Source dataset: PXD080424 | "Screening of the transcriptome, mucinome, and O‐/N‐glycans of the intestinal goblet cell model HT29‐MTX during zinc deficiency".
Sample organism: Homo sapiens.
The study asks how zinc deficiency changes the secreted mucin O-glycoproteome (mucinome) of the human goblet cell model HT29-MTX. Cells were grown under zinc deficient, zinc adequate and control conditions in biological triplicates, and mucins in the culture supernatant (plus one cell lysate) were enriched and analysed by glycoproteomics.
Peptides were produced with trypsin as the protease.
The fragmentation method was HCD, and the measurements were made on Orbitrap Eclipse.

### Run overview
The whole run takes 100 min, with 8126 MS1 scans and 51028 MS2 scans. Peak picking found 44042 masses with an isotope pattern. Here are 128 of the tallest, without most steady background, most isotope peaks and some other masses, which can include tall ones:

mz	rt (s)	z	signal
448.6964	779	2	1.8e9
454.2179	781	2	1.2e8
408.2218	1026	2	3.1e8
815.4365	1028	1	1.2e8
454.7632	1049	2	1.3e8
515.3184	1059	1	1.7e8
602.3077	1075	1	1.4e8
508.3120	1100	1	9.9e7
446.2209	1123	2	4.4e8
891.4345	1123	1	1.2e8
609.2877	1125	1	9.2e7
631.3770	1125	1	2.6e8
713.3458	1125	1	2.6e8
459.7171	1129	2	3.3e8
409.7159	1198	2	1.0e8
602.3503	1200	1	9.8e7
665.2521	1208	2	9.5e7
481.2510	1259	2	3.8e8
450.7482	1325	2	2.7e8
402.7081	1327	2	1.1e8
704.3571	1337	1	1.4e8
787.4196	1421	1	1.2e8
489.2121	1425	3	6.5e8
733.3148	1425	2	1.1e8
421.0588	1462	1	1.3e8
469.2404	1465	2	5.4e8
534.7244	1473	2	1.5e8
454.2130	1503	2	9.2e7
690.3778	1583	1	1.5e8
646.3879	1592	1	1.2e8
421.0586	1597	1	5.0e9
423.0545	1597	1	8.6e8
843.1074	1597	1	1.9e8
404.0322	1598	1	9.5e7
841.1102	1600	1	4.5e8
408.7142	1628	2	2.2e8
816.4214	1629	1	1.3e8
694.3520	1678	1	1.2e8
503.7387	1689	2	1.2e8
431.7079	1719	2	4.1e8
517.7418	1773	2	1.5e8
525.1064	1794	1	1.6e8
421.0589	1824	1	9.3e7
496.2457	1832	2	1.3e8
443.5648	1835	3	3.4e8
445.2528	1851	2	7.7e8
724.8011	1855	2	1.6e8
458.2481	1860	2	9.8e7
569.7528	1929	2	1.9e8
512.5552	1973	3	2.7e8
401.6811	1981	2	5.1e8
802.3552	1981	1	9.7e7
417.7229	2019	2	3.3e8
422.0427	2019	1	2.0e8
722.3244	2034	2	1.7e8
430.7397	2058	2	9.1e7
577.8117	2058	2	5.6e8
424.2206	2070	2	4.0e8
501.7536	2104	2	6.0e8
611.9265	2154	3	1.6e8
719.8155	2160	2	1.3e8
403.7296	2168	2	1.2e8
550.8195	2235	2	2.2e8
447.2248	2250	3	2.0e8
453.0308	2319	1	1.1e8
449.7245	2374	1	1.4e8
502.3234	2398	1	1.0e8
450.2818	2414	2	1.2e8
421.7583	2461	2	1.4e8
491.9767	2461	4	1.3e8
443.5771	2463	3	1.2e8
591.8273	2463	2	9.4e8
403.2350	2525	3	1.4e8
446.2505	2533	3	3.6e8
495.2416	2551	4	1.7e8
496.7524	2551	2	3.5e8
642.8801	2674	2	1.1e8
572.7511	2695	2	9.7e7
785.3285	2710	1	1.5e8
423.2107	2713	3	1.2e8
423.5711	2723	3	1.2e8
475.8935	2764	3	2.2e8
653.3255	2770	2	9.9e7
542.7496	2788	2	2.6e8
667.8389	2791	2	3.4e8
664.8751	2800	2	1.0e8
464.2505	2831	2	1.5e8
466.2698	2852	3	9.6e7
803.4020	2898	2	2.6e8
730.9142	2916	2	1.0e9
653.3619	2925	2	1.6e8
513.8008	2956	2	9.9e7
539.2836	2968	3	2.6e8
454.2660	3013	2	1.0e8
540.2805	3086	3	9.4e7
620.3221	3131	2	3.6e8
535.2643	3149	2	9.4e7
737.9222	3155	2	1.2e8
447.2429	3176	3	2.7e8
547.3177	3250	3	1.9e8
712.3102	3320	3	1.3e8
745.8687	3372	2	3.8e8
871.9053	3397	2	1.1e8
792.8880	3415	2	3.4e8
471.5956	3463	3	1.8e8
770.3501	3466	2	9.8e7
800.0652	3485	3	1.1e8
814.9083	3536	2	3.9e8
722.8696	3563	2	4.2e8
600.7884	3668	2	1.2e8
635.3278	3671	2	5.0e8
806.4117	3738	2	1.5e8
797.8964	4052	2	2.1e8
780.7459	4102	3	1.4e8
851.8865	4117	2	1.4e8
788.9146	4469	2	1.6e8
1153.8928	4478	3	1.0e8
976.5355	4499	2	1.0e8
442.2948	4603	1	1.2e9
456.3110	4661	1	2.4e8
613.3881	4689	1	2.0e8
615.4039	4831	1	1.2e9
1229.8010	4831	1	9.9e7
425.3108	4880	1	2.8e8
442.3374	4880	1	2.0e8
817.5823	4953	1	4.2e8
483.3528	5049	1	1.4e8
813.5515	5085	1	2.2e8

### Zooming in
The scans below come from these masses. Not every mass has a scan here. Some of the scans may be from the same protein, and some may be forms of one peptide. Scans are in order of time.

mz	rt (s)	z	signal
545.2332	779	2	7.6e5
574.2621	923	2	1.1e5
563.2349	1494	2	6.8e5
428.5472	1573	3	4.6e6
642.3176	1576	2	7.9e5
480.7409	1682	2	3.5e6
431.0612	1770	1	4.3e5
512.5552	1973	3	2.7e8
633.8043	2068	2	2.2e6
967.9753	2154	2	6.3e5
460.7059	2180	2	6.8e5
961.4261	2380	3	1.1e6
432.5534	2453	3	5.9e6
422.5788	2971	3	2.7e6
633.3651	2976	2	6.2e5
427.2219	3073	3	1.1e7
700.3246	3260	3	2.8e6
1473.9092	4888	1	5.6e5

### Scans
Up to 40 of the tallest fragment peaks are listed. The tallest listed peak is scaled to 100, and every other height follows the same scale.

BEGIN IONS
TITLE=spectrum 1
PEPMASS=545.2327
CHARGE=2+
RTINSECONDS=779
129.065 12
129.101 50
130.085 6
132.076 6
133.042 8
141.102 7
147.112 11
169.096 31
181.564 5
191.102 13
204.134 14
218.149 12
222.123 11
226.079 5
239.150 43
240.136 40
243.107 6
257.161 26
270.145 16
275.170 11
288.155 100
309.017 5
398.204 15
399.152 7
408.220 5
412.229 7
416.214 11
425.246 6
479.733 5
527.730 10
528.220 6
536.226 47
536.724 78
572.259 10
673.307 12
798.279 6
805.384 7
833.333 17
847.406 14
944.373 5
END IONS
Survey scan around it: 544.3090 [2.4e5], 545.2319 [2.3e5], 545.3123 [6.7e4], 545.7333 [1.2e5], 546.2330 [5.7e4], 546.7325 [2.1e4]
Call: QQC[+57.0215]TC[+57.0215]HAGK
Confidence: confident, 99%
Source protein: IgGFc-binding protein (FCGBP, Q9Y6R7)
Fragment assignments:
129.101 → y1-H2O
130.085 → y1-NH3
133.042 → Imm-C(cam)
147.112 → y1
204.134 → y2
257.161 → y3-H2O
275.170 → y3
412.229 → y4
536.226 → p-H2O++
572.259 → y5
673.307 → y6
833.333 → y7
944.373 → y8-NH3

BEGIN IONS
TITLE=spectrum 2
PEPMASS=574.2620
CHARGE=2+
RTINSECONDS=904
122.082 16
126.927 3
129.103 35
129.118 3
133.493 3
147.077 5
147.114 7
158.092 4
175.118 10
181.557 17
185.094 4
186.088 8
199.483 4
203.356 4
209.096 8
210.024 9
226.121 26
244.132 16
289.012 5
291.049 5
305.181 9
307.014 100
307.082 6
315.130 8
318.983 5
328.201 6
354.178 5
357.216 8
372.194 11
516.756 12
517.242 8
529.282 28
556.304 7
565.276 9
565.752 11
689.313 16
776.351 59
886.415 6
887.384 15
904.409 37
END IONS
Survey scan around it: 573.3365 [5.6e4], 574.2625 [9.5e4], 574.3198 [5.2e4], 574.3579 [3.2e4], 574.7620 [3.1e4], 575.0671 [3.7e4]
Call: DKQSC[+57.0215]PAGER
Confidence: confident, 99%
Source protein: IgGFc-binding protein (FCGBP, Q9Y6R7)
Fragment assignments:
226.121 → b2-H2O
244.132 → b2
354.178 → b3-H2O
372.194 → b3
516.756 → y9++
529.282 → y5
565.752 → p-NH3++
689.313 → y6
776.351 → y7
887.384 → y8-NH3
904.409 → y8

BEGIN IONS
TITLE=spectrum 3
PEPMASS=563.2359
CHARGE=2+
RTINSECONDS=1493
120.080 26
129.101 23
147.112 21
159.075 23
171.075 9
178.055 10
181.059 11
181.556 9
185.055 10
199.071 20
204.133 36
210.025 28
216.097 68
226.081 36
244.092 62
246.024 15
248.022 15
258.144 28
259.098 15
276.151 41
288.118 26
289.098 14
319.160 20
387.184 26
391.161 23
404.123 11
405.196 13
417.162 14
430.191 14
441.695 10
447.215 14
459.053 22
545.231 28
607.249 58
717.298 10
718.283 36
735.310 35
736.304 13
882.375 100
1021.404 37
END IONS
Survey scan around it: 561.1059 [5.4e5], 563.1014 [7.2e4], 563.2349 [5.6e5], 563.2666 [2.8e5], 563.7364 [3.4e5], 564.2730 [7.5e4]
Call: NEFQC[+57.0215]QDGK
Confidence: confident, 99%
Source protein: Low-density lipoprotein receptor (LDLR, P01130)
Fragment assignments:
120.080 → Imm-F
129.101 → y1-H2O
147.112 → y1
204.133 → y2
216.097 → a2
226.081 → b2-H2O
244.092 → b2
289.098 → int QC[+57.0215]
319.160 → y3
391.161 → b3
404.123 → int C[+57.0215]QD
430.191 → y4-NH3
441.695 → y7++
447.215 → y4
607.249 → y5
717.298 → y6-H2O
718.283 → y6-NH3
735.310 → y6
882.375 → y7

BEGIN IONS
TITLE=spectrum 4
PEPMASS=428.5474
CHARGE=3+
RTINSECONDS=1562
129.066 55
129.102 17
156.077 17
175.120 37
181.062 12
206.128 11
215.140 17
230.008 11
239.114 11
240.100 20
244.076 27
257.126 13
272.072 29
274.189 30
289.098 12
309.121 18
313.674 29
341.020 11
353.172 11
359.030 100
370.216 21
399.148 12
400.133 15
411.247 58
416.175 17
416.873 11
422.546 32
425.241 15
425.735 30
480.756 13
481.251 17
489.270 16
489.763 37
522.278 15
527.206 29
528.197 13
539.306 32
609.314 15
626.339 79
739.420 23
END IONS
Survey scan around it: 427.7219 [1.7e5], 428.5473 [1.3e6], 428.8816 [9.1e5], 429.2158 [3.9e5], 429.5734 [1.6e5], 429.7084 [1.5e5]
Call: QC[+57.0215]QQLSQHVR
Confidence: confident, 99%
Source protein: Mucin-17 (MUC17, Q685J3)
Fragment assignments:
175.120 → y1
206.128 → y3++
257.126 → int QQ
272.072 → b2-NH3
274.189 → y2
289.098 → b2
313.674 → y5++
370.216 → y6++
399.148 → b3-H2O
400.133 → b3-NH3
411.247 → y3
422.546 → p-H2O+++
425.241 → y7-H2O++
425.735 → y7-NH3++
489.270 → y8-H2O++
489.763 → y8-NH3++
522.278 → y4-NH3
527.206 → b4-H2O
539.306 → y4
609.314 → y5-NH3
626.339 → y5
739.420 → y6

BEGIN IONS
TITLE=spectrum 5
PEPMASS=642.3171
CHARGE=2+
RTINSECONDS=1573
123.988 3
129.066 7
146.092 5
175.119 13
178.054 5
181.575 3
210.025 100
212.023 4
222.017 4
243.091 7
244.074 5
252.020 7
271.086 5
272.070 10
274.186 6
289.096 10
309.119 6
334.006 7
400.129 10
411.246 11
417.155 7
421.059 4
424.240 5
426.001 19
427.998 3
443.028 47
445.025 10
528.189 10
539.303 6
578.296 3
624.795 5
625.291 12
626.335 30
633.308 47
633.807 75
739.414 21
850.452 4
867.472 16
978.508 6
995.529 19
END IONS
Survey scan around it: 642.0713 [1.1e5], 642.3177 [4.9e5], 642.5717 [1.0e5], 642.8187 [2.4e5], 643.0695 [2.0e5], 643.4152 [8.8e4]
The same neutral mass as scan 4, in a different charge state and at about the same time. Recurring here: scan 4's b2, y1, y2, y3, y4, y5 and y6.
Call: QC[+57.0215]QQLSQHVR
Confidence: confident, 99%
Source protein: Mucin-17 (MUC17, Q685J3)
Fragment assignments:
175.119 → y1
271.086 → b2-H2O
272.070 → b2-NH3
274.186 → y2
289.096 → b2
400.129 → b3-NH3
411.246 → y3
417.155 → b3
528.189 → b4-NH3
539.303 → y4
578.296 → y9++
626.335 → y5
633.308 → p-H2O++
633.807 → p-NH3++
739.414 → y6
850.452 → y7-NH3
867.472 → y7
978.508 → y8-NH3
995.529 → y8

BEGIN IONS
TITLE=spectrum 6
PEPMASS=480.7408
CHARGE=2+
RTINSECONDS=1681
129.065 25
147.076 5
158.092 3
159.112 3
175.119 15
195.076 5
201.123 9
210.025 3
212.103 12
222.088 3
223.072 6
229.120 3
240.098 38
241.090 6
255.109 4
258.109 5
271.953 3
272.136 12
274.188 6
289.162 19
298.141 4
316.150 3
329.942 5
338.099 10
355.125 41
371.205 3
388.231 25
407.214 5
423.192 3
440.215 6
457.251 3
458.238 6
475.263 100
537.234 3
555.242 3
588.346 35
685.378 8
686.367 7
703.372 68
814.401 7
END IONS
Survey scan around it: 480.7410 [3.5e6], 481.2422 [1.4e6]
Call: EQDLSVNR
Confidence: confident, 99%
Source protein: Mucin-17 (MUC17, Q685J3)
Fragment assignments:
158.092 → y1-NH3
175.119 → y1
201.123 → int LS
229.120 → int DL
240.098 → b2-H2O
258.109 → b2
272.136 → y2-NH3
289.162 → y2
298.141 → int DLS-H2O
316.150 → int DLS
355.125 → b3-H2O
371.205 → y3-NH3
388.231 → y3
407.214 → y7-H2O++
457.251 → y4-H2O
458.238 → y4-NH3
475.263 → y4
555.242 → b5-H2O
588.346 → y5
703.372 → y6
814.401 → y7-NH3

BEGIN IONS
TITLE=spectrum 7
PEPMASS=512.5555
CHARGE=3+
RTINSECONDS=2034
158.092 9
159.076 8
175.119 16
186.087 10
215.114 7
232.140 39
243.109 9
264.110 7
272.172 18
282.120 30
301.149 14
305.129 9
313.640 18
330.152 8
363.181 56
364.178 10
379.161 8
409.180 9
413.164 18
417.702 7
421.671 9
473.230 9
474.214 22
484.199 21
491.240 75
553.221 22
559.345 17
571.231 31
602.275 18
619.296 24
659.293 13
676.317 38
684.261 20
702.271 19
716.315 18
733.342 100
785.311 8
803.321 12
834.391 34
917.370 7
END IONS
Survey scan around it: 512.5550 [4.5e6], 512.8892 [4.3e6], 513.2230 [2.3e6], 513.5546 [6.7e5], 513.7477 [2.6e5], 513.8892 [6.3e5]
Call: QNLEEDMGQSEQK
Confidence: leaning, 80%
Source protein: GrpE protein homolog 1, mitochondrial (GRPEL1, Q9HAV7), if the peptide is right
Fragment assignments:
215.114 → a2
243.109 → b2
301.149 → y5-H2O++
330.152 → y6-NH3++
473.230 → y4-H2O
474.214 → y4-NH3
491.240 → y4
602.275 → y5-NH3
619.296 → y5
659.293 → y6-NH3
676.317 → y6

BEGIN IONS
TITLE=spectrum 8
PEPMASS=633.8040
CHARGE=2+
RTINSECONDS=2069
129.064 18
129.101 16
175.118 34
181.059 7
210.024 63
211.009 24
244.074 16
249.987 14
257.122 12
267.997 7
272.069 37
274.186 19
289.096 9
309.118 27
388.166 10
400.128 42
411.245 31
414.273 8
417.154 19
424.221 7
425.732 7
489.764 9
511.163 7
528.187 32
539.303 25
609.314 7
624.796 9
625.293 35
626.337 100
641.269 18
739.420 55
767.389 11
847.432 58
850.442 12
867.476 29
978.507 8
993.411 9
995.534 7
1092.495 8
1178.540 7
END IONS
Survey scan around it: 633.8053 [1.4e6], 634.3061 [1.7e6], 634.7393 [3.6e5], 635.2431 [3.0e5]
Relative to scan 5, this peptide measures about 17.03 Da lighter. The peaks in common include scan 5's y1, y2, y3, y4, y5, y6, y7 and y8. Moved by the same mass: that scan's b2 to 272.069, b3 to 400.128.
Call: [-17.0265]-QC[+57.0215]QQLSQHVR
Confidence: confident, 99%
Source protein: Mucin-17 (MUC17, Q685J3)
Fragment assignments:
175.118 → y1
244.074 → a2
257.122 → int QQ
272.069 → b2
274.186 → y2
289.096 → int C[+57.0215]Q
400.128 → b3
411.245 → y3
417.154 → int C[+57.0215]QQ
425.732 → y7-NH3++
511.163 → b4-NH3
528.187 → b4
539.303 → y4
609.314 → y5-NH3
624.796 → p-H2O++
625.293 → p-NH3++
626.337 → y5
641.269 → b5
739.420 → y6
850.442 → y7-NH3
867.476 → y7
978.507 → y8-NH3
993.411 → b8
995.534 → y8
1092.495 → b9

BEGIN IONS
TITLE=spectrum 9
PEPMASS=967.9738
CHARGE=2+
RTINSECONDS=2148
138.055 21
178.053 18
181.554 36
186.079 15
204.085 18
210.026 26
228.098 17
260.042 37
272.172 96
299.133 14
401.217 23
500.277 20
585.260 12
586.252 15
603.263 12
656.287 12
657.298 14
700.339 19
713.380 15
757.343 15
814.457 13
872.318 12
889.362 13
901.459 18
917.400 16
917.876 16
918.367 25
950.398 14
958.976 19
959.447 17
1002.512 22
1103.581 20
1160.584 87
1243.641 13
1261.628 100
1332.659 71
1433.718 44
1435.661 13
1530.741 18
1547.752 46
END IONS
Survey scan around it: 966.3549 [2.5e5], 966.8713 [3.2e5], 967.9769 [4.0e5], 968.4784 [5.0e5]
Call: TGSAANTATGTTSTNVVEPR
Confidence: confident, 99%
Source protein: Mucin-17 (MUC17, Q685J3)
Fragment assignments:
228.098 → b3-H2O
272.172 → y2
299.133 → b4-H2O
401.217 → y3
500.277 → y4
585.260 → b7-H2O
586.252 → b7-NH3
603.263 → b7
656.287 → b8-H2O
713.380 → y6
757.343 → b9-H2O
814.457 → y7
901.459 → y8
958.976 → p-H2O++
959.447 → p-NH3++
1002.512 → y9
1103.581 → y10
1160.584 → y11
1243.641 → y12-H2O
1261.628 → y12
1332.659 → y13
1433.718 → y14
1435.661 → b16
1530.741 → y15-NH3
1547.752 → y15

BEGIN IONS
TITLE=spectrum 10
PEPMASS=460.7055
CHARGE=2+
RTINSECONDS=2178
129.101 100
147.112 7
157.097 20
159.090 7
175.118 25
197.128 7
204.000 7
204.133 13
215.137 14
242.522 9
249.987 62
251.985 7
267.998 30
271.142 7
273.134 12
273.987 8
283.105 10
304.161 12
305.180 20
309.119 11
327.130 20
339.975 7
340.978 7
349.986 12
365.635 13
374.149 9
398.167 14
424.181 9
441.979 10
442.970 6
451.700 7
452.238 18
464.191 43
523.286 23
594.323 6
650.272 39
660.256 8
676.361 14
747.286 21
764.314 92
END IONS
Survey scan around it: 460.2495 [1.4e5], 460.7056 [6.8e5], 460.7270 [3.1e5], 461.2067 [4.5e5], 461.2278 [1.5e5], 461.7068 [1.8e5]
Call: GVNWC[+57.0215]ER
Confidence: confident, 99%
Source protein: Low-density lipoprotein receptor (LDLR, P01130)
Fragment assignments:
129.101 → a2
157.097 → b2
159.090 → Imm-W
175.118 → y1
271.142 → b3
304.161 → y2
374.149 → y5-NH3++
451.700 → p-H2O++
464.191 → y3
650.272 → y4
747.286 → y5-NH3
764.314 → y5

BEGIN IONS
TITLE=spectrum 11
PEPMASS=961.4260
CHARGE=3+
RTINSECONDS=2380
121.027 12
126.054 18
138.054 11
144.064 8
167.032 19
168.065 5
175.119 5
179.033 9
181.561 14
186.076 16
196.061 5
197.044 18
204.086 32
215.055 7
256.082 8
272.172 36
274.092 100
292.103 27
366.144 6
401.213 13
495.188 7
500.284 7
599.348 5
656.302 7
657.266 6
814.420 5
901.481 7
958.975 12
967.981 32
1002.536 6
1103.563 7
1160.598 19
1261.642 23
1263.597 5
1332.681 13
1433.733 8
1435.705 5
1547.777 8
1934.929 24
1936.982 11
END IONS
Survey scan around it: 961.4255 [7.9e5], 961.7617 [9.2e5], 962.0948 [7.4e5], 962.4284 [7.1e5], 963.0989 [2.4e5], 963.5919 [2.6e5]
Call: TGSAANTATGTTSTNVVEPR and O-linked sugar of composition HexNAc1Hex1NeuAc2 (+947.323 Da), position not fixed by the fragments
Confidence: fairly confident, 90%
Source protein: Mucin-17 (MUC17, Q685J3)
Fragment assignments:
138.054 → ox HexNAc fragment
144.064 → ox HexNAc fragment
168.065 → ox HexNAc-2H2O
175.119 → y1
186.076 → ox HexNAc-H2O
204.086 → ox HexNAc
272.172 → y2
274.092 → ox NeuAc-H2O
292.103 → ox NeuAc
366.144 → ox HexHexNAc
401.213 → y3
500.284 → y4
599.348 → y5
656.302 → b8-H2O
901.481 → y8
967.981 → Y0++
1002.536 → y9
1103.563 → y10
1160.598 → y11
1261.642 → y12
1332.681 → y13
1433.733 → y14
1547.777 → y15
1934.929 → Y0

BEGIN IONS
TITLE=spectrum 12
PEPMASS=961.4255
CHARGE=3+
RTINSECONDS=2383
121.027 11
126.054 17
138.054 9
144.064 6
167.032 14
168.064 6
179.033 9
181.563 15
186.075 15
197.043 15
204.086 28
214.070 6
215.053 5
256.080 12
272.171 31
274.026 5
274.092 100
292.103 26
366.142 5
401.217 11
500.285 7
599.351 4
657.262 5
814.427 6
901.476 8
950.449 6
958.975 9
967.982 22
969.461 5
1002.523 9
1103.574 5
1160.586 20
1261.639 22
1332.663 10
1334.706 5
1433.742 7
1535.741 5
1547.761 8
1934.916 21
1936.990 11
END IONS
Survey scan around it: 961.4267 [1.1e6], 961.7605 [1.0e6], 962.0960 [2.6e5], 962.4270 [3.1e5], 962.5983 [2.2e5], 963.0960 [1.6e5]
Call: TGSAANTATGTTSTNVVEPR + O-linked sugar of composition HexNAc1Hex1NeuAc2 (+947.323 Da) (site open)
Confidence: fairly confident, 90%
Source protein: Mucin-17 (MUC17, Q685J3)
Fragment assignments:
138.054 → ox HexNAc fragment
144.064 → ox HexNAc fragment
168.064 → ox HexNAc-2H2O
186.075 → ox HexNAc-H2O
204.086 → ox HexNAc
272.171 → y2
274.092 → ox NeuAc-H2O
292.103 → ox NeuAc
366.142 → ox HexHexNAc
401.217 → y3
500.285 → y4
599.351 → y5
814.427 → y7
901.476 → y8
967.982 → Y0++
1002.523 → y9
1103.574 → y10
1160.586 → y11
1261.639 → y12
1332.663 → y13
1433.742 → y14
1547.761 → y15
1934.916 → Y0

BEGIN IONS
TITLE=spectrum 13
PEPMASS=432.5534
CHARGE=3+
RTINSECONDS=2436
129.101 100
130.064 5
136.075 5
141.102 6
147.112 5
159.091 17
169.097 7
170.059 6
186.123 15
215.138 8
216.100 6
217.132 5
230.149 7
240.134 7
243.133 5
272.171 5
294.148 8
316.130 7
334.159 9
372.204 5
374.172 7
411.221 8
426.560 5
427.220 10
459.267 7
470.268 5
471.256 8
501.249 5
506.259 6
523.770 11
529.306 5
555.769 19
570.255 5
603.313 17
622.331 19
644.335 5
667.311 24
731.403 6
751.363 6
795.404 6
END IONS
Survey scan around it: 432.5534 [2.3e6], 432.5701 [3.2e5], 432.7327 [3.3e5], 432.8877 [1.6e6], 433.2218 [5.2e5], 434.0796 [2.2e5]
Call: GKWEKPFEM[+15.9949]K
Confidence: confident, 99%
Source protein: Alpha-1-antiproteinase (SERPINA1, P34955, Bos taurus), a common contaminant
Fragment assignments:
129.101 → y1-H2O
147.112 → y1
159.091 → Imm-W
169.097 → b2-NH3
186.123 → b2
230.149 → y2-CH4SO
294.148 → y2
334.159 → y5++
372.204 → b3
374.172 → int PFE
411.221 → p-CH4SO+++
501.249 → b4
506.259 → y4-CH4SO
523.770 → y8-CH4SO++
555.769 → y8++
570.255 → y4
603.313 → y5-CH4SO
667.311 → y5
731.403 → y6-CH4SO
795.404 → y6

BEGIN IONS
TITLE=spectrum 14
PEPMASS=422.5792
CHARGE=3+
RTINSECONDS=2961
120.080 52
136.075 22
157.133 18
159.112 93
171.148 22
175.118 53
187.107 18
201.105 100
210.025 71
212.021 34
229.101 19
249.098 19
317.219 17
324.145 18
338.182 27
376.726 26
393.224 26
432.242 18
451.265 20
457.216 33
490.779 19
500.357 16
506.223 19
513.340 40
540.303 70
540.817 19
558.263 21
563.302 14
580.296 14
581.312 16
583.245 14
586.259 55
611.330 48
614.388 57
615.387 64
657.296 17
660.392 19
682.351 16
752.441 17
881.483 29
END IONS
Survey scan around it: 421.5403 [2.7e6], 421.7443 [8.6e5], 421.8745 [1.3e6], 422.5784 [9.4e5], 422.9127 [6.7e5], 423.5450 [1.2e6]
Call: SVVVEHDVLLR
Confidence: confident, 99%
Source protein: Mucin-17 (MUC17, Q685J3)
Fragment assignments:
159.112 → a2
175.118 → y1
187.107 → b2
376.726 → y6++
432.242 → y7-H2O++
490.779 → y8++
500.357 → y4
615.387 → y5
752.441 → y6
881.483 → y7

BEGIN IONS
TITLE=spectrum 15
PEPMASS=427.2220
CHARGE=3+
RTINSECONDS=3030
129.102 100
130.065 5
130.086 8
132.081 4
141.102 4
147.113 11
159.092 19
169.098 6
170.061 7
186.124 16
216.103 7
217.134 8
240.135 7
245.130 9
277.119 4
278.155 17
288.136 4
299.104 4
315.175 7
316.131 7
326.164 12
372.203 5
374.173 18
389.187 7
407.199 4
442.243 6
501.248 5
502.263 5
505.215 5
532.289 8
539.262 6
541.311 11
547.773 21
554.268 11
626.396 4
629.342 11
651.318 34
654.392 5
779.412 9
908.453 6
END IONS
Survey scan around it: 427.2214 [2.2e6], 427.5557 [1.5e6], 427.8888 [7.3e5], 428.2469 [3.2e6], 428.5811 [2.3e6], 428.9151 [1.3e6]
Compared with scan 13, this peptide measures about 15.99 Da lighter. Recurring here: scan 13's b2, b3, b4 and y1. Moved by the same mass, divided by the ion's charge: scan 13's y2 to 278.155, y4 to 554.268, y5 to 651.318, y5++ to 326.164, y6 to 779.412.
Call: GKWEKPFEMK
Confidence: confident, 99%
Source protein: Alpha-1-antiproteinase (SERPINA1, P34955, Bos taurus), a common contaminant
Fragment assignments:
129.102 → y1-H2O
130.086 → y1-NH3
147.113 → y1
159.092 → Imm-W
169.098 → b2-NH3
186.124 → b2
217.134 → int PF-CO
245.130 → int PF
277.119 → int FE
278.155 → y2
288.136 → int WE-CO
315.175 → b5++
316.131 → int WE
326.164 → y5++
372.203 → b3
374.173 → int PFE
389.187 → y3-H2O
407.199 → y3
501.248 → b4
505.215 → int PFEM
539.262 → y8-NH3++
547.773 → y8++
554.268 → y4
629.342 → b5
651.318 → y5
779.412 → y6
908.453 → y7

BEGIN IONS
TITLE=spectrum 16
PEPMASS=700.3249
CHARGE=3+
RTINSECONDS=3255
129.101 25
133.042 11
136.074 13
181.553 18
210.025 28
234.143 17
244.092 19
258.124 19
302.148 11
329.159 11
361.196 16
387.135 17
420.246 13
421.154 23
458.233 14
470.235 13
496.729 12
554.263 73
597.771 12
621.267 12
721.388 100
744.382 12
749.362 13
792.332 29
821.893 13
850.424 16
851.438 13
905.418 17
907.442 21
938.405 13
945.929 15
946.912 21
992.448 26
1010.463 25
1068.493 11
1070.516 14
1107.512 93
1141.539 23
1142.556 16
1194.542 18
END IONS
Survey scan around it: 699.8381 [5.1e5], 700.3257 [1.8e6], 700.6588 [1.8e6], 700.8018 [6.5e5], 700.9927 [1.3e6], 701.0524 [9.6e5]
Call: DQKPYC[+57.0215]ISPC[+57.0215]EPGFSVSK
Confidence: confident, 99%
Source protein: Mucin-17 (MUC17, Q685J3)
Fragment assignments:
129.101 → y1-H2O
133.042 → Imm-C(cam)
136.074 → Imm-Y
234.143 → y2
244.092 → b2
302.148 → int PGF
361.196 → y7++
387.135 → int PC[+57.0215]E
420.246 → y4
421.154 → int PYC[+57.0215]
496.729 → b8++
554.263 → y10++
597.771 → y11++
621.267 → int PYC[+57.0215]IS
721.388 → y7
792.332 → b6
850.424 → y8
905.418 → b7
992.448 → b8
1010.463 → y9
1107.512 → y10
1194.542 → y11

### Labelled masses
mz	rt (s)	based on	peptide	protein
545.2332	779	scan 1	QQC[+57.0215]TC[+57.0215]HAGK	FCGBP
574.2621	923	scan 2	DKQSC[+57.0215]PAGER	FCGBP
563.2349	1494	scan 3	NEFQC[+57.0215]QDGK	LDLR
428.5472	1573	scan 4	QC[+57.0215]QQLSQHVR	MUC17
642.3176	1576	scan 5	QC[+57.0215]QQLSQHVR	MUC17
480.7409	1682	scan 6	EQDLSVNR	MUC17
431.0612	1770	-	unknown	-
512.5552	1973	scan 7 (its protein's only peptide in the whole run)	QNLEEDMGQSEQK (uncertain)	GRPEL1, if the peptide is right (rests on one peptide)
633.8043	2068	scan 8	[-17.0265]-QC[+57.0215]QQLSQHVR	MUC17
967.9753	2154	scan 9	TGSAANTATGTTSTNVVEPR	MUC17
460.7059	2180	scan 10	GVNWC[+57.0215]ER	LDLR
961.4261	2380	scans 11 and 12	TGSAANTATGTTSTNVVEPR with O-linked sugar of composition HexNAc1Hex1NeuAc2 (+947.323 Da) (unlocalised)	MUC17
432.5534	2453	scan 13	GKWEKPFEM[+15.9949]K	SERPINA1 of Bos taurus, a contaminant
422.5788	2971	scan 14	SVVVEHDVLLR	MUC17
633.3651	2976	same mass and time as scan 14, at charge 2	SVVVEHDVLLR	MUC17
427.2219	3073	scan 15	GKWEKPFEMK	SERPINA1 of Bos taurus, a contaminant
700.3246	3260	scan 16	DQKPYC[+57.0215]ISPC[+57.0215]EPGFSVSK	MUC17
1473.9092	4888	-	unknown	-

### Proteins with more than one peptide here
- Scans 1 and 2: 2 peptides of IgGFc-binding protein (FCGBP, Q9Y6R7). These scans cover residues 837-846 and 1607-1615 of its 5405 residues.
- Scans 3 and 10: 2 peptides of Low-density lipoprotein receptor (LDLR, P01130). These scans cover residues 30-38 and 663-669 of its 860 residues.
- Scans 4, 5, 6, 8, 9, 11, 12, 14 and 16: 5 peptides of Mucin-17 (MUC17, Q685J3). These scans cover residues 26-33, 51-80, 4244-4254 and 4334-4351 of its 4493 residues.